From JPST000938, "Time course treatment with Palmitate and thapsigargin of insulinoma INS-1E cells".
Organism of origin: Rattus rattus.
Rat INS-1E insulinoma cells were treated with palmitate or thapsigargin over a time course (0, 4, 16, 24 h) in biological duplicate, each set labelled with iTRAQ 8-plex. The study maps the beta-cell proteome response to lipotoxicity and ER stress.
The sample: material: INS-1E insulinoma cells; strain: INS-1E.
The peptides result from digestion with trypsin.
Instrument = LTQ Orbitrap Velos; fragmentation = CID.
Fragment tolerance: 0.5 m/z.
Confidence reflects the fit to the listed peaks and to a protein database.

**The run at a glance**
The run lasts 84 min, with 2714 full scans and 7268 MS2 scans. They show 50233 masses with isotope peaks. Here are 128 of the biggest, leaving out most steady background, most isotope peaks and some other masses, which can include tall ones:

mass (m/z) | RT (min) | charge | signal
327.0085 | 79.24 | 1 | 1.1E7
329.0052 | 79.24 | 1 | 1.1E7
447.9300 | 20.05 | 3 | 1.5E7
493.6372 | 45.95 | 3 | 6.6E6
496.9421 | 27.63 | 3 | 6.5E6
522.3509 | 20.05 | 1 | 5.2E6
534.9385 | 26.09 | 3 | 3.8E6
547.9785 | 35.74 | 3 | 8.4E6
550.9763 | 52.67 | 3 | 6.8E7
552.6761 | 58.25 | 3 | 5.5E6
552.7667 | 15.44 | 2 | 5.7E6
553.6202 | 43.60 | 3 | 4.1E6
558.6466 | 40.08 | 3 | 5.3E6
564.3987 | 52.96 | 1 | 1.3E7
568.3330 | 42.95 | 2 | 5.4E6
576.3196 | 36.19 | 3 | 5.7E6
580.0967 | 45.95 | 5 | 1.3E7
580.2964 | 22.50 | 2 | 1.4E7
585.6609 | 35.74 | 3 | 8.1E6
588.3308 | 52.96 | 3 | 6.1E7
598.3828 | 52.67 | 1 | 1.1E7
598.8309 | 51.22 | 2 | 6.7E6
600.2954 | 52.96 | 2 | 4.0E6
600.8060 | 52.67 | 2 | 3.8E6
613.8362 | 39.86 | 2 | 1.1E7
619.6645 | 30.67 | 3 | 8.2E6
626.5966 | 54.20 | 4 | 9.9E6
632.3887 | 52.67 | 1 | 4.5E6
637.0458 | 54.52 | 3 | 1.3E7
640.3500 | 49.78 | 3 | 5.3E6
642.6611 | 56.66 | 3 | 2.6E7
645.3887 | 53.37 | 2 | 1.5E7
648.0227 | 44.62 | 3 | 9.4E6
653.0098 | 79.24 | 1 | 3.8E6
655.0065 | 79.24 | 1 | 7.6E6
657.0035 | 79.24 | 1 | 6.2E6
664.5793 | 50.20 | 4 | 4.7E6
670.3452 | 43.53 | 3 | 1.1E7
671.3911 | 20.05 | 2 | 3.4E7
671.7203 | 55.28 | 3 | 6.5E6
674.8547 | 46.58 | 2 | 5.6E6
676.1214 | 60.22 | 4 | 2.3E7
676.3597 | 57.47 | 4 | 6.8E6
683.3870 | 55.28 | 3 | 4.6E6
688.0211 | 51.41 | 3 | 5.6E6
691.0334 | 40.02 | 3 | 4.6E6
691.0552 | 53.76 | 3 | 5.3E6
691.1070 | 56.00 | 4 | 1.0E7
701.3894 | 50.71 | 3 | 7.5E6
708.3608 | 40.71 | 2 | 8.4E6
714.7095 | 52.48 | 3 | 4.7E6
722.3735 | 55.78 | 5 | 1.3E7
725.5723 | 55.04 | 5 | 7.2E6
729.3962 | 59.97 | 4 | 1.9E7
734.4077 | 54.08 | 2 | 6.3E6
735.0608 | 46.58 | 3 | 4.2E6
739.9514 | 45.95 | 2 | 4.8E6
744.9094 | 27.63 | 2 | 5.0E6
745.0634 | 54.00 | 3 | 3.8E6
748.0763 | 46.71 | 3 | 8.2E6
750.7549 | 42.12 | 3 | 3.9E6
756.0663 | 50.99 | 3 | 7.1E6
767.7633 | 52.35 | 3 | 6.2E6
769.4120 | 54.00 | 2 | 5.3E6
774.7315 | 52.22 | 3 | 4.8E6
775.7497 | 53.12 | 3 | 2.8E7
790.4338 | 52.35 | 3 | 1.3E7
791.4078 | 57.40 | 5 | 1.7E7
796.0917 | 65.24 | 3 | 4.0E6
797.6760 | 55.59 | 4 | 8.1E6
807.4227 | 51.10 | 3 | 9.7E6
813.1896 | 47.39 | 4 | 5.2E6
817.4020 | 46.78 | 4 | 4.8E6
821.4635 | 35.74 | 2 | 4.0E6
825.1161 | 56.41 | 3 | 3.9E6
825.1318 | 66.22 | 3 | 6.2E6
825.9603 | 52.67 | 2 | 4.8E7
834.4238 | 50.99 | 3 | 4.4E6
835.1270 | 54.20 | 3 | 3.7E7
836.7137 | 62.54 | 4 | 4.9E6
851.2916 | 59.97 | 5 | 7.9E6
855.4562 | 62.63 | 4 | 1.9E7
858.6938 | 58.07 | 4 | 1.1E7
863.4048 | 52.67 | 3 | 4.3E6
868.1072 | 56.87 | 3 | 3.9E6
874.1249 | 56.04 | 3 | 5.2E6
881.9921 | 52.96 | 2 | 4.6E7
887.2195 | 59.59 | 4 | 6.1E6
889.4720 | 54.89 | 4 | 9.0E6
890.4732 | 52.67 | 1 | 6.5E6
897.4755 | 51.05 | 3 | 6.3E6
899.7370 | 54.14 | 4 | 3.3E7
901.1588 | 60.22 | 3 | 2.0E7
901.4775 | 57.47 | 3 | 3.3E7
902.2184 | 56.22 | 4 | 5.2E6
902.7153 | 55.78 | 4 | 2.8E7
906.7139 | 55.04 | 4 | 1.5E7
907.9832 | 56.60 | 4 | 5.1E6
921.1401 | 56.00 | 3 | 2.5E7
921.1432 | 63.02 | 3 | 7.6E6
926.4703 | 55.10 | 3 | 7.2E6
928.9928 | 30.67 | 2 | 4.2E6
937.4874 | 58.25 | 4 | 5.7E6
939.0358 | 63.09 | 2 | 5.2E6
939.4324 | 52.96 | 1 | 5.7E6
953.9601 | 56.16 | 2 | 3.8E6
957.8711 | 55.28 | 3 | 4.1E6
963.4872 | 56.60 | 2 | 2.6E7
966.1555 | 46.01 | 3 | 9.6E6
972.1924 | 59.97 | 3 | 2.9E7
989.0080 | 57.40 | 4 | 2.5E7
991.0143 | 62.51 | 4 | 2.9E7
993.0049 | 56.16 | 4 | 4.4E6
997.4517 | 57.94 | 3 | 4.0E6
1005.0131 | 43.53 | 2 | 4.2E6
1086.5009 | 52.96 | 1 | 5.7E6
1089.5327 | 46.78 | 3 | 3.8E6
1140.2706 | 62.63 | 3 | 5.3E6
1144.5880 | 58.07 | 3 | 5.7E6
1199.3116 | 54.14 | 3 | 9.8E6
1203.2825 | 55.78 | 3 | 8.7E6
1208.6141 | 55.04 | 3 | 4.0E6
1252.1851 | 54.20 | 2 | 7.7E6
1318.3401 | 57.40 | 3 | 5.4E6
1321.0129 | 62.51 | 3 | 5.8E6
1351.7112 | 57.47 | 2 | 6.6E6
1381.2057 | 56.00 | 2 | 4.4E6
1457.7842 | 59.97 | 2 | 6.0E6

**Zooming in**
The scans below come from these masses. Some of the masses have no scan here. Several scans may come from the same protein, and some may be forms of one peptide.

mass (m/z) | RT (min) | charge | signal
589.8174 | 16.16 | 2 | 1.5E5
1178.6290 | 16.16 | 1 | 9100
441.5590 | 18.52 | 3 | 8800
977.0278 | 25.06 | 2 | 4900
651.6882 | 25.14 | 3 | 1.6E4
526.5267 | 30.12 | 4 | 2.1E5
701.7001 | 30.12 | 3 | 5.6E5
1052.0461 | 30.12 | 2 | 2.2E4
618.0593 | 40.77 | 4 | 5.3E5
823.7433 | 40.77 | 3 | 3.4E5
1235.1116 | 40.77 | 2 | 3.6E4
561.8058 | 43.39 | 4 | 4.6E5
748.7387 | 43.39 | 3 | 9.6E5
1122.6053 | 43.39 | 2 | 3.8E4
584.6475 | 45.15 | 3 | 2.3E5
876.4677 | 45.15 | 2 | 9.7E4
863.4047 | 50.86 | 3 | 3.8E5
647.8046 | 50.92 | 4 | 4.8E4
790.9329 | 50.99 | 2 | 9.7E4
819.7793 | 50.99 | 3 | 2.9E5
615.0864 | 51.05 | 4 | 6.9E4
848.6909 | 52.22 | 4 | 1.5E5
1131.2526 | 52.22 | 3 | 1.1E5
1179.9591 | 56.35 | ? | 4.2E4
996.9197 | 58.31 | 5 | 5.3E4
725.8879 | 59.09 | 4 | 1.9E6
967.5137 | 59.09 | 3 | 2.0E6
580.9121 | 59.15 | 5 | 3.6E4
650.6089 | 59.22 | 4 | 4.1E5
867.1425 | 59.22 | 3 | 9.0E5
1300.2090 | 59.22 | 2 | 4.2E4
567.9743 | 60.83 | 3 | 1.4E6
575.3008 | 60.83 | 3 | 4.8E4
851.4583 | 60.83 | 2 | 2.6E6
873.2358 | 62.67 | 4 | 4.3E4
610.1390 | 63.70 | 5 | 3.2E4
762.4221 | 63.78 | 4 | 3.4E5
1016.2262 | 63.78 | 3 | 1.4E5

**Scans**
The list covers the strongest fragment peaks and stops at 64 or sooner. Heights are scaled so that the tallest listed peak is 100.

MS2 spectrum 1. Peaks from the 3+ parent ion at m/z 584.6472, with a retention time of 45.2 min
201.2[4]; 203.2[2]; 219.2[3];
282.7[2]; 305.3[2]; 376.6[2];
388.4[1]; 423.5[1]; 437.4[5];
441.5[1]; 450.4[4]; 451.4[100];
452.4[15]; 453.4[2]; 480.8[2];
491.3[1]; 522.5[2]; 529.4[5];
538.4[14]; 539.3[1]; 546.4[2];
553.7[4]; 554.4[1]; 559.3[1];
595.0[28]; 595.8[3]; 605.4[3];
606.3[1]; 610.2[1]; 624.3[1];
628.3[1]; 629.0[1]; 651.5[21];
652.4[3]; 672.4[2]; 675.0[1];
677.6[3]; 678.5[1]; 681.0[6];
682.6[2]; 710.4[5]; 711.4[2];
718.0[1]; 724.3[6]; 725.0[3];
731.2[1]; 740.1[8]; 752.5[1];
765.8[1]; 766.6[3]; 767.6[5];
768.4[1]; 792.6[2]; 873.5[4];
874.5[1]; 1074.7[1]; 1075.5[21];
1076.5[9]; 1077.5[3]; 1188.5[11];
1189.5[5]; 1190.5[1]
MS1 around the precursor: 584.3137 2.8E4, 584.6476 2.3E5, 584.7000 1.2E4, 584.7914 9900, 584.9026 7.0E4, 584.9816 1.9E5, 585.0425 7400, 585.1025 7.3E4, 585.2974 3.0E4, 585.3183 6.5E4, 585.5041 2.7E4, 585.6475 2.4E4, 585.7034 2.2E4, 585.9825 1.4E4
Candidates, best first: {"(itraq8)-M(ox)EEYSDLLK(itraq8)": 0.99}
Annotated peaks: 451.4 y_1, 677.6 y_3, 792.6 y_4, 710.4 b_3, 873.5 b_4, 437.4 b_4²⁺, 480.8 b_5²⁺, 1075.5 b_6, 538.4 b_6²⁺, 1188.5 b_7, 595.0 b_7²⁺, 529.4 b_6-H2O²⁺, 678.5 y_3 M+1, 711.4 b_3 M+1, 874.5 b_4 M+1, 1076.5 b_6 M+1, 1189.5 b_7 M+1

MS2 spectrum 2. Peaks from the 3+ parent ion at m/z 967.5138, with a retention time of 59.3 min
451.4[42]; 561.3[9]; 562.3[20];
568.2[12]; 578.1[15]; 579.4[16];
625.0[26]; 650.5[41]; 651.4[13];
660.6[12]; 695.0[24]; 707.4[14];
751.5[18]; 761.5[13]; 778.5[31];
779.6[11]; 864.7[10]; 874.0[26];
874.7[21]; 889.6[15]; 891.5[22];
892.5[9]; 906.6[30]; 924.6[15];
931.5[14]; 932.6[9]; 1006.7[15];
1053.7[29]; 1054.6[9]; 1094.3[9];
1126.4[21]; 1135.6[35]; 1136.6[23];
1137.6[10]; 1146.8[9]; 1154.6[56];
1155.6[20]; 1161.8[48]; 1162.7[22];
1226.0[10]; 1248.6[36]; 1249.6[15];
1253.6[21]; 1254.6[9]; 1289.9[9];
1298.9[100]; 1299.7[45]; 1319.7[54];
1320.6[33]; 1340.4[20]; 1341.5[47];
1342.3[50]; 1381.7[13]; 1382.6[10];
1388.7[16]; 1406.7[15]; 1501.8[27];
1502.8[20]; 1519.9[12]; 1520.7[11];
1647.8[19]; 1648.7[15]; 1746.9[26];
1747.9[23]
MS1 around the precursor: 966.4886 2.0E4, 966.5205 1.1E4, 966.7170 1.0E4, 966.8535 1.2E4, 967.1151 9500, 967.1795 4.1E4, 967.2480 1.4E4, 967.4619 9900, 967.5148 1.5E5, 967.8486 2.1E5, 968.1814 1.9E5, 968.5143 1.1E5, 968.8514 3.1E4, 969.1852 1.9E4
Candidates, best first: {"(itraq8)-C(cam)IEALDELASLQVTM(ox)QQAQK(itraq8)": 0.99}
Annotated peaks: 451.4 y_1, 579.4 y_2, 650.5 y_3, 778.5 y_4, 906.6 y_5, 1053.7 y_6, 1154.6 y_7, 1253.6 y_8, 1381.7 y_9, 707.4 b_3, 891.5 b_5, 1006.7 b_6, 1135.6 b_7, 1248.6 b_8, 625.0 b_8²⁺, 1319.7 b_9, 1406.7 b_10, 1519.9 b_11, 1647.8 b_12, 1746.9 b_13, 874.0 b_13²⁺, 924.6 b_14²⁺, 1126.4 b_17²⁺, 1161.8 b_18²⁺, 1226.0 b_19²⁺, 761.5 y_4-NH3, 889.6 y_5-NH3, 695.0 b_10-H2O²⁺, 751.5 b_11-H2O²⁺, 561.3 y_2-H2O or b_2-NH3, 651.4 y_3 M+1, 779.6 y_4 M+1, 892.5 b_5 M+1, 1054.6 y_6 M+1, 1136.6 b_7 M+1, 1155.6 y_7 M+1, 1249.6 b_8 M+1, 1254.6 y_8 M+1, 1320.6 b_9 M+1, 1382.6 y_9 M+1, 1520.7 b_11 M+1, 1648.7 b_12 M+1, 1747.9 b_13 M+1

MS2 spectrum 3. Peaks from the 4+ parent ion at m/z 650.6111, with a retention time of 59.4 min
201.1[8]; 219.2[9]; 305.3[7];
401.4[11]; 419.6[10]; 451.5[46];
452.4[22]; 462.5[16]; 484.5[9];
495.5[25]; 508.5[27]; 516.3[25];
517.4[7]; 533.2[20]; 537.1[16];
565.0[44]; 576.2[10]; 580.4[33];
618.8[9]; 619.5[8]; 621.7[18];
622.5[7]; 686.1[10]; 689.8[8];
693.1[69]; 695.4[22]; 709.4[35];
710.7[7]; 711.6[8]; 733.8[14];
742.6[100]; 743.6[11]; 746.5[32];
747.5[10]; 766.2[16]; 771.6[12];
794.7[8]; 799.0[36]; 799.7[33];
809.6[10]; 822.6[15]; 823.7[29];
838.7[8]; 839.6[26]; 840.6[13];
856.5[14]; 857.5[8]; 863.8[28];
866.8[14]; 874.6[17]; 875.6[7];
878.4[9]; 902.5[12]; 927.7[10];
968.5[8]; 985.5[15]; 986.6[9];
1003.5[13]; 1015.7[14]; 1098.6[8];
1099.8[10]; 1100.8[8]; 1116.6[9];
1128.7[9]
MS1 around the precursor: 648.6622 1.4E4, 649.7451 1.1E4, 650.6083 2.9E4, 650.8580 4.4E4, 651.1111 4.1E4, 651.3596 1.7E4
Candidates, best first: {"(itraq8)-FQDAGK(itraq8)EVIEQTEDIIR": 0.99}
Annotated peaks: 401.4 y_3, 201.1 y_3²⁺, 516.3 y_4, 746.5 y_6, 874.6 y_7, 1003.5 y_8, 1116.6 y_9, 580.4 b_2, 695.4 b_3, 693.1 b_7²⁺, 742.6 b_8²⁺, 799.0 b_9²⁺, 863.8 b_10²⁺, 927.7 b_11²⁺, 985.5 y_8-H2O, 1098.6 y_9-H2O, 517.4 y_4 M+1, 747.5 y_6 M+1, 875.6 y_7 M+1, 986.6 y_8-H2O M+1

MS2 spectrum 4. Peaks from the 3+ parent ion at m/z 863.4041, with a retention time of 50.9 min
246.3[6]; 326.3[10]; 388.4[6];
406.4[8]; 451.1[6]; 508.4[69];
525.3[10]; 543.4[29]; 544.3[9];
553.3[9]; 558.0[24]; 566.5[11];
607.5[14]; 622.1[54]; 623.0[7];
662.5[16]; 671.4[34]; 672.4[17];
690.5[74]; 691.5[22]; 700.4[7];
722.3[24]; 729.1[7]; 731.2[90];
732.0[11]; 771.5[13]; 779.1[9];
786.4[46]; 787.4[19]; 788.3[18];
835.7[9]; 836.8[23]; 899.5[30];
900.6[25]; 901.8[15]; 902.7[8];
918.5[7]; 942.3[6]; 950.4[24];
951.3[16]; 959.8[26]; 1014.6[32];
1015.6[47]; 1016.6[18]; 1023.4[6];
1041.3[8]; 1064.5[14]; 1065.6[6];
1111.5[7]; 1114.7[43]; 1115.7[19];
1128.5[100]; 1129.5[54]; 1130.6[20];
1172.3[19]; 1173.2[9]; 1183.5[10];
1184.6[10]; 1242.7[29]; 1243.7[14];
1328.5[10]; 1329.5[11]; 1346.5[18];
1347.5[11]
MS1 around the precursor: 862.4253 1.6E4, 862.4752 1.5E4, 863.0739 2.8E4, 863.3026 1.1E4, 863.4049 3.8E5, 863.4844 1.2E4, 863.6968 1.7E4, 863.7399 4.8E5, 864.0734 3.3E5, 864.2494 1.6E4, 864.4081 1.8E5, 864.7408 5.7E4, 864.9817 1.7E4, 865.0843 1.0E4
Candidates, best first: {"(itraq8)-THFPLDVQW(diox)NDLDYM(ox)DAR": 0.90}
Annotated peaks: 246.3 y_2, 671.4 y_5, 786.4 y_6, 899.5 y_7, 1014.6 y_8, 1128.5 y_9, 1346.5 y_10, 1023.4 y_16²⁺, 406.4 b_1, 543.4 b_2, 690.5 b_3, 451.1 b_5²⁺, 1015.6 b_6, 558.0 b_7²⁺, 1242.7 b_8, 622.1 b_8²⁺, 731.2 b_9²⁺, 959.8 b_13²⁺, 1041.3 b_14²⁺, 1172.3 b_16²⁺, 1111.5 y_9-NH3, 525.3 b_2-H2O, 662.5 a_3, 508.4 y_4 or b_6²⁺, 779.1 b_10-H2O²⁺ or y_12-NH3²⁺, 1114.7 b_7 or b_15²⁺, 544.3 b_2 M+1, 691.5 b_3 M+1, 1016.6 b_6 M+1, 1129.5 y_9 M+1, 1243.7 b_8 M+1, 1347.5 y_10 M+1

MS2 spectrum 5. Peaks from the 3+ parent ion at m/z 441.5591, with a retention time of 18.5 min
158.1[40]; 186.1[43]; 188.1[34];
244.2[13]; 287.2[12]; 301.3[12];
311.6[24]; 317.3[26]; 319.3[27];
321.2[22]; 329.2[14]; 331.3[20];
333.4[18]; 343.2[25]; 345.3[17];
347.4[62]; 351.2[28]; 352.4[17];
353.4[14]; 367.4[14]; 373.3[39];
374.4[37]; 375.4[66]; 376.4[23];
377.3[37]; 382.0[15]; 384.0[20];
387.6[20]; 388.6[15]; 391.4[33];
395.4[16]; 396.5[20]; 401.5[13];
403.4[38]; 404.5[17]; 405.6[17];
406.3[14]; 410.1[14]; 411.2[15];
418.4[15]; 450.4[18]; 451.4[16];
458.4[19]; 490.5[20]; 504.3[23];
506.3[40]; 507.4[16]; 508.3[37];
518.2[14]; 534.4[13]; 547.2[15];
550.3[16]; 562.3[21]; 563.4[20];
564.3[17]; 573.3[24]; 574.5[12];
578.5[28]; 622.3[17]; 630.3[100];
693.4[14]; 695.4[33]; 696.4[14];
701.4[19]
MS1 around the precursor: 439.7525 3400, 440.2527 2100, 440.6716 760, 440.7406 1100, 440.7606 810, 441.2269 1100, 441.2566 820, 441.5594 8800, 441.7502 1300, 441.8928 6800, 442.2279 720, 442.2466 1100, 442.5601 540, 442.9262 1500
Candidates, best first: no peptide assigned

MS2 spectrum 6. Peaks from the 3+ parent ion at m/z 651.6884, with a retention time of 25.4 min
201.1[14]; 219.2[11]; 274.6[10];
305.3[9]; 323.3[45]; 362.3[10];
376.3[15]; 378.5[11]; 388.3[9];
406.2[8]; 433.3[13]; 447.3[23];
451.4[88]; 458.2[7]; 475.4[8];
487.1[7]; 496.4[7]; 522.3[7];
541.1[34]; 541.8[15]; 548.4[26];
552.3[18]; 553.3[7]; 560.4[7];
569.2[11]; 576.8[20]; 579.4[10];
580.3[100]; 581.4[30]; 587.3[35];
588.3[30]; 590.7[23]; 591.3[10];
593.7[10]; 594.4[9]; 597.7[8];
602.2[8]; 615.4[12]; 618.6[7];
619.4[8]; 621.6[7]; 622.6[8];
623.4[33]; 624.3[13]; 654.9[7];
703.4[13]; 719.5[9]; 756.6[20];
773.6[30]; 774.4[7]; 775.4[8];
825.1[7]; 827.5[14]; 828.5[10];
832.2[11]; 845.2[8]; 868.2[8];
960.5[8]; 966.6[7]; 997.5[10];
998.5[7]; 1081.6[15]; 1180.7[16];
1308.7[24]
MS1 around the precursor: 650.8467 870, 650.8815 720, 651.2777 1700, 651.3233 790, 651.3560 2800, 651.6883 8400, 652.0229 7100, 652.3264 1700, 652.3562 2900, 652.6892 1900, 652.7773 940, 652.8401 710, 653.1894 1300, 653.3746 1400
Candidates, best first: {"(ac)-M(ox)DTQK(itraq8)DVQPPK(itraq8)": 0.99}
Annotated peaks: 451.4 y_1, 548.4 y_2, 323.3 y_3²⁺, 773.6 y_4, 825.1 y_9²⁺, 406.2 b_3, 966.6 b_5, 1081.6 b_6, 541.1 b_6²⁺, 1180.7 b_7, 590.7 b_7²⁺, 1308.7 b_8, 654.9 b_8²⁺, 703.4 b_9²⁺, 433.3 y_1-H2O, 756.6 y_4-NH3, 774.4 y_4 M+1

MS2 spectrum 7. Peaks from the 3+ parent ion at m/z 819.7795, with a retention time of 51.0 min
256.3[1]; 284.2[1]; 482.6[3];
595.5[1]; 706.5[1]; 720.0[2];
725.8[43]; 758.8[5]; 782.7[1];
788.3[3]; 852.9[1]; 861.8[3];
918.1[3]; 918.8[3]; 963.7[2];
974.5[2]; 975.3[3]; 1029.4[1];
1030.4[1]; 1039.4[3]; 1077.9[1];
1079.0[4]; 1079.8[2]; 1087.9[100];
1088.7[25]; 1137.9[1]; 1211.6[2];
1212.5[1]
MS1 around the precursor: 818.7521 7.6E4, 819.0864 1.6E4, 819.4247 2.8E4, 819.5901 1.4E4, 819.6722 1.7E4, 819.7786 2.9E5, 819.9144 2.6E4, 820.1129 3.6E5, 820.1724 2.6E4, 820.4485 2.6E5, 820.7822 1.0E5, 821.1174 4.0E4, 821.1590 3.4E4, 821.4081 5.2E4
Candidates, best first: {"(ac)-AAVPELLEQQEEDRSK(itraq8)LR": 0.90}
Annotated peaks: 963.7 y_5, 482.6 y_5²⁺, 861.8 y_11²⁺, 918.1 y_12²⁺, 974.5 y_13²⁺, 1039.4 y_14²⁺, 1087.9 y_15²⁺, 725.8 y_15³⁺, 758.8 y_16³⁺, 284.2 b_3

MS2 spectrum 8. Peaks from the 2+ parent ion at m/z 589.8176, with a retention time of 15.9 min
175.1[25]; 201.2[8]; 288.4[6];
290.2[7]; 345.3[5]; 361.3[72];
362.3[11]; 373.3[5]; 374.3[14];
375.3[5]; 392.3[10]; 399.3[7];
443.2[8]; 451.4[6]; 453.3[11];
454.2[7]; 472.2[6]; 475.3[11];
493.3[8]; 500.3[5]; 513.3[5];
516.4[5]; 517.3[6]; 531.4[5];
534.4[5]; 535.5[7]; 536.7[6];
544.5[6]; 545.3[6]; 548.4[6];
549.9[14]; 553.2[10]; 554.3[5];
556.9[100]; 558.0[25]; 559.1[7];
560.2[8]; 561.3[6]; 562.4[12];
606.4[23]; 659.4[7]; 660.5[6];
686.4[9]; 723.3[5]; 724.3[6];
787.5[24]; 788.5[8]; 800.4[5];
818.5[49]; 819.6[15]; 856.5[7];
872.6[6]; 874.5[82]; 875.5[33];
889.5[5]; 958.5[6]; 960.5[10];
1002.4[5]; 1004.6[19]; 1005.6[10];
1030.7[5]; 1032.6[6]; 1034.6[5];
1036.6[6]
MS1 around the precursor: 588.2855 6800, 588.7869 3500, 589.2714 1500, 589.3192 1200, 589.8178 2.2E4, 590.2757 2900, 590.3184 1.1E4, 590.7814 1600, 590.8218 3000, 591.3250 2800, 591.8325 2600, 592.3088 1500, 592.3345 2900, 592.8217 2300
Candidates, best first: {"(itraq8)-STLPDADR": 0.99}
Annotated peaks: 175.1 y_1, 290.2 y_2, 361.3 y_3, 686.4 y_6, 787.5 y_7, 392.3 b_1, 493.3 b_2, 606.4 b_3, 818.5 b_5, 889.5 b_6, 1004.6 b_7, 475.3 b_2-H2O, 800.4 b_5-H2O, 362.3 y_3 M+1, 788.5 y_7 M+1, 819.6 b_5 M+1, 1005.6 b_7 M+1

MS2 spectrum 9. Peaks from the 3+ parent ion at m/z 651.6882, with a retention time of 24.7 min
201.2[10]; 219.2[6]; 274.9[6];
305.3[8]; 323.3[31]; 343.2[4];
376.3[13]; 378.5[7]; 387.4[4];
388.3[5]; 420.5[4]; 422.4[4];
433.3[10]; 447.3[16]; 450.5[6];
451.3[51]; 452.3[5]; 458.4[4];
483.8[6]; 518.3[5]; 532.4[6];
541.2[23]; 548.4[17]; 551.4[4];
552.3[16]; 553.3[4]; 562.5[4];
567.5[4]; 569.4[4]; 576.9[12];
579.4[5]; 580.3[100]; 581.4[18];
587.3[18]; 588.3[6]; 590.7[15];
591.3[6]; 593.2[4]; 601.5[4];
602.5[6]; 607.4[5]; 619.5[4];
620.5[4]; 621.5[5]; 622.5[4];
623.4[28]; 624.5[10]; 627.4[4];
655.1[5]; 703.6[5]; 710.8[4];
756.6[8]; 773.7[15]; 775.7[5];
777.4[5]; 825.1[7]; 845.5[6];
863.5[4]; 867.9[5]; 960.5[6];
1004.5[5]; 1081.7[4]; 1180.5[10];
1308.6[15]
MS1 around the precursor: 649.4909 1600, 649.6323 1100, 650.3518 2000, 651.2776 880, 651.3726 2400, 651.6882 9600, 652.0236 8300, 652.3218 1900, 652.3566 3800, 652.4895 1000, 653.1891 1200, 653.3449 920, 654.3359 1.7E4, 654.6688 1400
Same precursor as scan 6. Recurring here: scan 6's b_8, b_8²⁺, b_9²⁺, y_1, y_2, y_3²⁺, y_4 and y_9²⁺.
Candidates, best first: {"(ac)-M(ox)DTQK(itraq8)DVQPPK(itraq8)": 0.99}
Annotated peaks: 451.3 y_1, 548.4 y_2, 323.3 y_3²⁺, 773.7 y_4, 387.4 y_4²⁺, 825.1 y_9²⁺, 305.3 b_2, 483.8 b_5²⁺, 1081.7 b_6, 541.2 b_6²⁺, 1180.5 b_7, 590.7 b_7²⁺, 1308.6 b_8, 655.1 b_8²⁺, 703.6 b_9²⁺, 433.3 y_1-H2O, 627.4 y_3-H2O, 452.3 y_1 M+1

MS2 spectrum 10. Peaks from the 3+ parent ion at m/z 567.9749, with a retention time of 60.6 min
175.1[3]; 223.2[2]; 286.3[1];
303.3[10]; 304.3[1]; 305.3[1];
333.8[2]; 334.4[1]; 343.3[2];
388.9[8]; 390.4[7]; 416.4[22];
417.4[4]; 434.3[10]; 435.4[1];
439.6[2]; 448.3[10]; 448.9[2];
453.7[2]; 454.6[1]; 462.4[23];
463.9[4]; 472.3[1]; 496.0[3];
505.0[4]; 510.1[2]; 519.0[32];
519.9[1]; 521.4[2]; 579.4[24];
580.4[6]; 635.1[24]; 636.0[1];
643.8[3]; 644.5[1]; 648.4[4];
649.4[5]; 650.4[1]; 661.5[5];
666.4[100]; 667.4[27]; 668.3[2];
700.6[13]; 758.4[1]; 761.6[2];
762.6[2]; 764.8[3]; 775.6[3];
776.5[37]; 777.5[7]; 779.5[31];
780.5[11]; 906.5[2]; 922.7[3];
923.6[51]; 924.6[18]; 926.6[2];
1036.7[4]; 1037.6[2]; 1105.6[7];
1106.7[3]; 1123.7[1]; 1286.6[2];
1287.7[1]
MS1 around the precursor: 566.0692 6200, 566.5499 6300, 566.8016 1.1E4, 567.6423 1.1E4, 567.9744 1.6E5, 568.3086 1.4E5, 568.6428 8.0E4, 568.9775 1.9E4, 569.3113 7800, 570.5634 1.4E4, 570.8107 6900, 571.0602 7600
Candidates, best first: {"(itraq8)-ELNDFISYLQR": 0.99}
Annotated peaks: 175.1 y_1, 303.3 y_2, 416.4 y_3, 579.4 y_4, 666.4 y_5, 333.8 y_5²⁺, 779.5 y_6, 390.4 y_6²⁺, 926.6 y_7, 463.9 y_7²⁺, 434.3 b_1, 661.5 b_3, 776.5 b_4, 923.6 b_5, 462.4 b_5²⁺, 1036.7 b_6, 519.0 b_6²⁺, 700.6 b_9²⁺, 764.8 b_10²⁺, 648.4 y_5-H2O, 649.4 y_5-NH3, 762.6 y_6-NH3, 906.5 b_5-NH3, 1105.6 b_7-H2O, 635.1 y_10²⁺ or b_8-H2O²⁺, 417.4 y_3 M+1, 435.4 b_1 M+1, 580.4 y_4 M+1, 650.4 y_5-NH3 M+1, 667.4 y_5 M+1, 777.5 b_4 M+1, 780.5 y_6 M+1, 924.6 b_5 M+1, 1037.6 b_6 M+1

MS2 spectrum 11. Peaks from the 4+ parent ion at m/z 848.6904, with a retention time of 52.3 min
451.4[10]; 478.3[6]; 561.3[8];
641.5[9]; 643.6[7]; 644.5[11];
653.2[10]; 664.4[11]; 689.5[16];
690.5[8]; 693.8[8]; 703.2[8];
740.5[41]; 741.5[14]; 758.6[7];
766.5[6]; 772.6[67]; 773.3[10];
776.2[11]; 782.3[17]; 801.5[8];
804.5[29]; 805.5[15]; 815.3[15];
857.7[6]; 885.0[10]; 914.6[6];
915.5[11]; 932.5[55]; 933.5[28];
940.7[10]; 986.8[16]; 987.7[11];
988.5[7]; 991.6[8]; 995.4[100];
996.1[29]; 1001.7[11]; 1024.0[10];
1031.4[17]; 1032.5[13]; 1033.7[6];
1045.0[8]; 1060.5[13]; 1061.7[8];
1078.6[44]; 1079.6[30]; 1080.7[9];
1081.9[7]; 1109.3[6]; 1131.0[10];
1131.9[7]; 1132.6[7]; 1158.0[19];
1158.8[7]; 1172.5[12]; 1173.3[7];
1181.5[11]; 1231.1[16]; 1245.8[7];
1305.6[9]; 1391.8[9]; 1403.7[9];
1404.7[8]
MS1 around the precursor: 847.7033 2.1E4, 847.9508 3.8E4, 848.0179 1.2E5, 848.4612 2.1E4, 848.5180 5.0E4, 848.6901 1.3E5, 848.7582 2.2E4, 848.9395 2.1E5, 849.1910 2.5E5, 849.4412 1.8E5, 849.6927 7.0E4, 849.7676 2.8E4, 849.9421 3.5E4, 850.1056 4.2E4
Candidates, best first: {"(ac)-ANYIHVPPGSPEVPK(itraq8)LDVTVQDQEEQR": 0.99}
Annotated peaks: 561.3 y_4, 689.5 y_5, 804.5 y_6, 932.5 y_7, 1132.6 y_9, 995.4 y_14²⁺, 1045.0 y_15²⁺, 1109.3 y_16²⁺, 1158.0 y_17²⁺, 772.6 y_17³⁺, 801.5 y_18³⁺, 885.0 y_21³⁺, 641.5 b_5, 740.5 b_6, 991.6 b_9, 1078.6 b_10, 653.2 b_12²⁺, 1403.7 b_13, 1024.0 b_16²⁺, 1131.0 b_18²⁺, 1181.5 b_19²⁺, 1231.1 b_20²⁺, 914.6 y_7-H2O, 690.5 y_5 M+1, 741.5 b_6 M+1, 805.5 y_6 M+1, 933.5 y_7 M+1, 1079.6 b_10 M+1, 1404.7 b_13 M+1

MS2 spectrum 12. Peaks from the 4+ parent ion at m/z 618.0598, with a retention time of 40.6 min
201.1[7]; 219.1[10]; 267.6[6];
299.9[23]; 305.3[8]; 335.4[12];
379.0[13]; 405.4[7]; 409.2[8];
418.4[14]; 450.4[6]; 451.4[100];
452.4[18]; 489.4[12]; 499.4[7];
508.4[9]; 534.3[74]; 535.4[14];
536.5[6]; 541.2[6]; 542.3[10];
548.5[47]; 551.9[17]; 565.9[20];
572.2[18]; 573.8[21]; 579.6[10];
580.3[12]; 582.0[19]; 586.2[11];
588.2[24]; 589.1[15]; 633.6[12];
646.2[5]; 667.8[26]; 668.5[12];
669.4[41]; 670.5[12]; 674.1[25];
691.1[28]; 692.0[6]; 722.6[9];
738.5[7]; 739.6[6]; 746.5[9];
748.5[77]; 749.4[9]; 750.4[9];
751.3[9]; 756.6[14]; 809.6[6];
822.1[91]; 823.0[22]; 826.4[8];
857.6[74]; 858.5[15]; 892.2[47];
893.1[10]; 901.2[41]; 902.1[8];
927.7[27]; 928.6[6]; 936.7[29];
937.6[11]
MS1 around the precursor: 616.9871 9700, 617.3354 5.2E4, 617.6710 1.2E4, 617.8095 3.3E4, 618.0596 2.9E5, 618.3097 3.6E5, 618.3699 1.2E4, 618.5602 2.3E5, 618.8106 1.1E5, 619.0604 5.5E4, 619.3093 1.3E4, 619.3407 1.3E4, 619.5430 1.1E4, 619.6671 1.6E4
Candidates, best first: {"(itraq8)-LAEQAERYDDM(ox)ASAM(ox)K(itraq8)": 0.99}
Annotated peaks: 451.4 y_1, 299.9 y_2²⁺, 669.4 y_3, 335.4 y_3²⁺, 379.0 y_4²⁺, 418.4 b_1, 489.4 b_2, 746.5 b_4, 633.6 b_8²⁺, 691.1 b_9²⁺, 748.5 b_10²⁺, 822.1 b_11²⁺, 857.6 b_12²⁺, 901.2 b_13²⁺, 936.7 b_14²⁺, 580.3 y_2-H2O, 738.5 y_4-H2O, 809.6 y_5-H2O, 892.2 b_13-H2O²⁺, 551.9 b_7²⁺ or y_11³⁺, 452.4 y_1 M+1, 670.5 y_3 M+1

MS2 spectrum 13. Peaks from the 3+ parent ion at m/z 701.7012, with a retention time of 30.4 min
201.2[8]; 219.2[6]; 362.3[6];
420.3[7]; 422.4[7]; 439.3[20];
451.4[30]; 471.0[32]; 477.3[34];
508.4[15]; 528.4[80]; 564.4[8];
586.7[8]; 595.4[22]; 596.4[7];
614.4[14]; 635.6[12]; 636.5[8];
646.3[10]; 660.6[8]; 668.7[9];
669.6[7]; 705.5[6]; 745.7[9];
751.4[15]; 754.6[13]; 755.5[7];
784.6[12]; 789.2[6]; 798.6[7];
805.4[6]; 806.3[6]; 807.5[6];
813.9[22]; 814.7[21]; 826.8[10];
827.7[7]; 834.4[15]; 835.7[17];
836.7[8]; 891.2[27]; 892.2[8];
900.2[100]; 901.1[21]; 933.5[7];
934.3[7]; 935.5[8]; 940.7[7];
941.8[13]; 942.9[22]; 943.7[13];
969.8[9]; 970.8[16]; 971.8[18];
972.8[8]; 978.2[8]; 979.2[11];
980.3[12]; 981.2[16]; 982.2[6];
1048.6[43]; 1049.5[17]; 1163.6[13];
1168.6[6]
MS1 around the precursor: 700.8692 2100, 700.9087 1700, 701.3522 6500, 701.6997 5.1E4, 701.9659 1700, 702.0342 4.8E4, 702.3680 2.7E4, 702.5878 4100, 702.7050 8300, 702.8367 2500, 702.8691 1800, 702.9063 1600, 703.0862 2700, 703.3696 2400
Candidates, best first: {"(itraq8)-GDNNEVDDRGLYK(itraq8)": 0.99}
Annotated peaks: 451.4 y_1, 614.4 y_2, 784.6 y_4, 940.7 y_5, 471.0 y_5²⁺, 528.4 y_6²⁺, 635.6 y_8²⁺, 813.9 y_11²⁺, 362.3 b_1, 477.3 b_2, 705.5 b_4, 834.4 b_5, 933.5 b_6, 1048.6 b_7, 1163.6 b_8, 660.6 b_9²⁺, 745.7 b_11²⁺, 826.8 b_12²⁺, 1049.5 b_7 M+1

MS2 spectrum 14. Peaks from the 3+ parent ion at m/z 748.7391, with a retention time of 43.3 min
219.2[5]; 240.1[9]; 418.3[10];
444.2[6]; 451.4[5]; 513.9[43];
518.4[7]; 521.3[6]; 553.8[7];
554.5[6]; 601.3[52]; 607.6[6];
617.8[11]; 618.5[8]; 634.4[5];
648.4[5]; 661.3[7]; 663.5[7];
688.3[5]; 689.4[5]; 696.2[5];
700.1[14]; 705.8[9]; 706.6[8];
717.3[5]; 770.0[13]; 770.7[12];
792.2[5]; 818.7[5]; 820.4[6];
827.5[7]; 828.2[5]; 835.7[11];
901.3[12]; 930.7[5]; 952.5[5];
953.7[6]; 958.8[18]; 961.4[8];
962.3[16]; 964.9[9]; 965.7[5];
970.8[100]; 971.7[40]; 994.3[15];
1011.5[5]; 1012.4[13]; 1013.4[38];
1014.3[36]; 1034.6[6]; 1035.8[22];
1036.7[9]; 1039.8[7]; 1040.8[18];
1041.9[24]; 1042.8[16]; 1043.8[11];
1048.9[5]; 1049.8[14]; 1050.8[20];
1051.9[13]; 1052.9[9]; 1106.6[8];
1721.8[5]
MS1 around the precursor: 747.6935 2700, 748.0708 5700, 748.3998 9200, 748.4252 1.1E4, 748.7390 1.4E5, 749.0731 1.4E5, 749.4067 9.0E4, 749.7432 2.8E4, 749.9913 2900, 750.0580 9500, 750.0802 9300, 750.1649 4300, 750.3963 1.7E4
Candidates, best first: {"(ac)-SQADFDK(itraq8)AAEEVK(itraq8)R": 0.99}
Annotated peaks: 607.6 y_2, 835.7 y_4, 418.3 y_4²⁺, 518.4 y_6²⁺, 1106.6 y_7, 553.8 y_7²⁺, 513.9 y_8³⁺, 827.5 y_9²⁺, 901.3 y_10²⁺, 601.3 y_10³⁺, 958.8 y_11²⁺, 994.3 y_12²⁺, 444.2 b_4, 240.1 b_2-H2O, 700.1 y_13-H2O³⁺ or y_13-NH3³⁺, 705.8 b_10²⁺ or y_13³⁺, 770.0 b_11²⁺ or y_8²⁺, 1035.8 b_13²⁺ or y_6

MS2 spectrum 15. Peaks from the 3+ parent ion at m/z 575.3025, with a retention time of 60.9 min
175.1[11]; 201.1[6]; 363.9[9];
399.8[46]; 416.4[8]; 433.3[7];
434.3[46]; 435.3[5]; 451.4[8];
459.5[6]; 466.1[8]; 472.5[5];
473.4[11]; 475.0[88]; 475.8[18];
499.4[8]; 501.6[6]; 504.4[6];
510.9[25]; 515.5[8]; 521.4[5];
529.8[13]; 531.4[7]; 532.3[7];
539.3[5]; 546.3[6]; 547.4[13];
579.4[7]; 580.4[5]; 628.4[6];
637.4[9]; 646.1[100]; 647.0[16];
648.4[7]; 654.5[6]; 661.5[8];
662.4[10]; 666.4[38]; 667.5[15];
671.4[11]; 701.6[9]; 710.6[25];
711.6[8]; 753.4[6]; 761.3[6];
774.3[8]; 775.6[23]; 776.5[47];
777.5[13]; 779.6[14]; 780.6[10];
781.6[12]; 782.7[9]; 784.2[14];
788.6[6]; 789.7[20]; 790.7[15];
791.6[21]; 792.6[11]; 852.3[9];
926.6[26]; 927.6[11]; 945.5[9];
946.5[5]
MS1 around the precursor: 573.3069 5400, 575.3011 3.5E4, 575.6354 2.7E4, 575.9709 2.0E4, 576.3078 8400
Against scan 10, this peptide measures about 21.98 Da heavier. Shared peaks include scan 10's b_1, b_3, y_1, y_3, y_4, y_5, y_6 and y_7. Moved by the same mass, divided by the ion's charge: scan 10's b_5 to 945.5, b_5²⁺ to 473.4, b_6²⁺ to 529.8, b_10²⁺ to 775.6.
Candidates, best first: {"(itraq8)-ELNDFISYLQR with a sodium ion in place of a proton (+21.982 Da); the site is not settled": 0.90}
Annotated peaks: 175.1 y_1, 416.4 y_3, 579.4 y_4, 666.4 y_5, 779.6 y_6, 926.6 y_7, 532.3 y_8²⁺, 646.1 y_10²⁺, 434.3 b_1, 547.4 b_2, 661.5 b_3, 399.8 b_4²⁺, 945.5 b_5, 473.4 b_5²⁺, 529.8 b_6²⁺, 775.6 b_10²⁺, 648.4 y_5-H2O, 435.3 b_1 M+1, 667.5 y_5 M+1, 927.6 y_7 M+1, 946.5 b_5 M+1

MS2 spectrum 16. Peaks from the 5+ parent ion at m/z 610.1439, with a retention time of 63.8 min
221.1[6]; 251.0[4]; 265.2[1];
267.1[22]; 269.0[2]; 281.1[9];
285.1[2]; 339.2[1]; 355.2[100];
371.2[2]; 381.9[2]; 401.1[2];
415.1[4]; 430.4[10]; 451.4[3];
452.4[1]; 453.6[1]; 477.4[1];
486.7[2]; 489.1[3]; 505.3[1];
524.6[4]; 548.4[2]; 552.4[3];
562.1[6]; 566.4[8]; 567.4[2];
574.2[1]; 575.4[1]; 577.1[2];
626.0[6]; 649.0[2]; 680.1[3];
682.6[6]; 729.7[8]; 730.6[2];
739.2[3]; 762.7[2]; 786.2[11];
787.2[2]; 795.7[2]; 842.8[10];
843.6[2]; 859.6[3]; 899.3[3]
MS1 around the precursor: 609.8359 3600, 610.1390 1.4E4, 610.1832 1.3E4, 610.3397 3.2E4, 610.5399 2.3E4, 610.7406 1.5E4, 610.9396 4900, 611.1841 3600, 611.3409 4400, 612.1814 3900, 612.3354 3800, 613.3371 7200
Candidates, best first: {"(itraq8)-FHGILDQGEGVLIIFDEPPVDK(itraq8)": 0.90}
Annotated peaks: 451.4 y_1, 566.4 y_2, 859.6 y_5, 430.4 y_5²⁺, 552.4 y_7²⁺, 626.0 y_8²⁺, 682.6 y_9²⁺, 680.1 b_10²⁺, 729.7 b_11²⁺, 786.2 b_12²⁺, 842.8 b_13²⁺, 899.3 b_14²⁺, 567.4 y_2 M+1

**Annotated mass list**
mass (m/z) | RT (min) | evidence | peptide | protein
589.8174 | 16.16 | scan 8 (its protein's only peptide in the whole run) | (itraq8)-STLPDADR | Actn4 (rests on one peptide)
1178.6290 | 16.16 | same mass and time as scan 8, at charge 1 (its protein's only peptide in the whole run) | (itraq8)-STLPDADR | Actn4 (rests on one peptide)
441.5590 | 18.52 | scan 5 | not assigned | -
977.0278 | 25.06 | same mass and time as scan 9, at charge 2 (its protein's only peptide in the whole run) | (ac)-M(ox)DTQK(itraq8)DVQPPK(itraq8) | Polr2k (rests on one peptide)
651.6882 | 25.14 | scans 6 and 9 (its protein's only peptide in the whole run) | (ac)-M(ox)DTQK(itraq8)DVQPPK(itraq8) | Polr2k (rests on one peptide)
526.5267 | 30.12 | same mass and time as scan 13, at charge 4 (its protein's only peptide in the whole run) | (itraq8)-GDNNEVDDRGLYK(itraq8) | Sec11c (rests on one peptide)
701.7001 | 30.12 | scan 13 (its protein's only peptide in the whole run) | (itraq8)-GDNNEVDDRGLYK(itraq8) | Sec11c (rests on one peptide)
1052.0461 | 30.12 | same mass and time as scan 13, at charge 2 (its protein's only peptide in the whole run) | (itraq8)-GDNNEVDDRGLYK(itraq8) | Sec11c (rests on one peptide)
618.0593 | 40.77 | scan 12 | (itraq8)-LAEQAERYDDM(ox)ASAM(ox)K(itraq8) | Ywhah
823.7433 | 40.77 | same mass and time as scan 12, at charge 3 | (itraq8)-LAEQAERYDDM(ox)ASAM(ox)K(itraq8) | Ywhah
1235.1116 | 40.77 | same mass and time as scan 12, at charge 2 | (itraq8)-LAEQAERYDDM(ox)ASAM(ox)K(itraq8) | Ywhah
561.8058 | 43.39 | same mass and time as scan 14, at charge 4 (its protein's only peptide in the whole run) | (ac)-SQADFDK(itraq8)AAEEVK(itraq8)R | Dbi (rests on one peptide)
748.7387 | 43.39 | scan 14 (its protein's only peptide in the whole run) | (ac)-SQADFDK(itraq8)AAEEVK(itraq8)R | Dbi (rests on one peptide)
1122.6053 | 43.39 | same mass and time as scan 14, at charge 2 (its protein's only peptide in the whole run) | (ac)-SQADFDK(itraq8)AAEEVK(itraq8)R | Dbi (rests on one peptide)
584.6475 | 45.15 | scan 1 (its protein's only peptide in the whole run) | (itraq8)-M(ox)EEYSDLLK(itraq8) | Syne2 (rests on one peptide)
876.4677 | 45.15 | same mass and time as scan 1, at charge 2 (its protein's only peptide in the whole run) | (itraq8)-M(ox)EEYSDLLK(itraq8) | Syne2 (rests on one peptide)
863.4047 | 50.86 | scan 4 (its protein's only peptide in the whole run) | (itraq8)-THFPLDVQW(diox)NDLDYM(ox)DAR | Gaa (rests on one peptide)
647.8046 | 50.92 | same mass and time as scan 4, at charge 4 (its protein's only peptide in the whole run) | (itraq8)-THFPLDVQW(diox)NDLDYM(ox)DAR | Gaa (rests on one peptide)
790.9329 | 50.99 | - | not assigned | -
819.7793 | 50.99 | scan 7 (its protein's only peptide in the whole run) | (ac)-AAVPELLEQQEEDRSK(itraq8)LR | Snx5 (rests on one peptide)
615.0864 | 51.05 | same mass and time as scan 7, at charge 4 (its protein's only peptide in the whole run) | (ac)-AAVPELLEQQEEDRSK(itraq8)LR | Snx5 (rests on one peptide)
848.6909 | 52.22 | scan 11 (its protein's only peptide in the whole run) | (ac)-ANYIHVPPGSPEVPK(itraq8)LDVTVQDQEEQR | Etnk1 (rests on one peptide)
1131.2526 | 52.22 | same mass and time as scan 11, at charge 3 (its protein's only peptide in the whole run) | (ac)-ANYIHVPPGSPEVPK(itraq8)LDVTVQDQEEQR | Etnk1 (rests on one peptide)
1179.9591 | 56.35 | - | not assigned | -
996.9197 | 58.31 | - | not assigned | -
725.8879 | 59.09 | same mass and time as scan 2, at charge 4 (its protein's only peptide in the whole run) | (itraq8)-C(cam)IEALDELASLQVTM(ox)QQAQK(itraq8) | Psip1 (rests on one peptide)
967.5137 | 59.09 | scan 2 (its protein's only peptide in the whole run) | (itraq8)-C(cam)IEALDELASLQVTM(ox)QQAQK(itraq8) | Psip1 (rests on one peptide)
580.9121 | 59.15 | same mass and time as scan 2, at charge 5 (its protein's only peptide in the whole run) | (itraq8)-C(cam)IEALDELASLQVTM(ox)QQAQK(itraq8) | Psip1 (rests on one peptide)
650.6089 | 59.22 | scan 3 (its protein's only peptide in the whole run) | (itraq8)-FQDAGK(itraq8)EVIEQTEDIIR | Exoc6 (rests on one peptide)
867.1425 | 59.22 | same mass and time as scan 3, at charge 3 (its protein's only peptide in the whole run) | (itraq8)-FQDAGK(itraq8)EVIEQTEDIIR | Exoc6 (rests on one peptide)
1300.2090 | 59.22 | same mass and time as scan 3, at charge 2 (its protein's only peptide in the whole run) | (itraq8)-FQDAGK(itraq8)EVIEQTEDIIR | Exoc6 (rests on one peptide)
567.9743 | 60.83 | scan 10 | (itraq8)-ELNDFISYLQR | Pdia3
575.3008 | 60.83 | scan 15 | (itraq8)-ELNDFISYLQR with a sodium ion in place of a proton (+21.982 Da); the site is not settled | Pdia3
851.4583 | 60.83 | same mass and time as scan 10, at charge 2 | (itraq8)-ELNDFISYLQR | Pdia3
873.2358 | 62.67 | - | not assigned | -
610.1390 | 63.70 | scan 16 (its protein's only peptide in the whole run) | (itraq8)-FHGILDQGEGVLIIFDEPPVDK(itraq8) | Psmd11 (rests on one peptide)
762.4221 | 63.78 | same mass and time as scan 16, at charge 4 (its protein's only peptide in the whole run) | (itraq8)-FHGILDQGEGVLIIFDEPPVDK(itraq8) | Psmd11 (rests on one peptide)
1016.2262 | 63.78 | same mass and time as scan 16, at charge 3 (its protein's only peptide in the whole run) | (itraq8)-FHGILDQGEGVLIIFDEPPVDK(itraq8) | Psmd11 (rests on one peptide)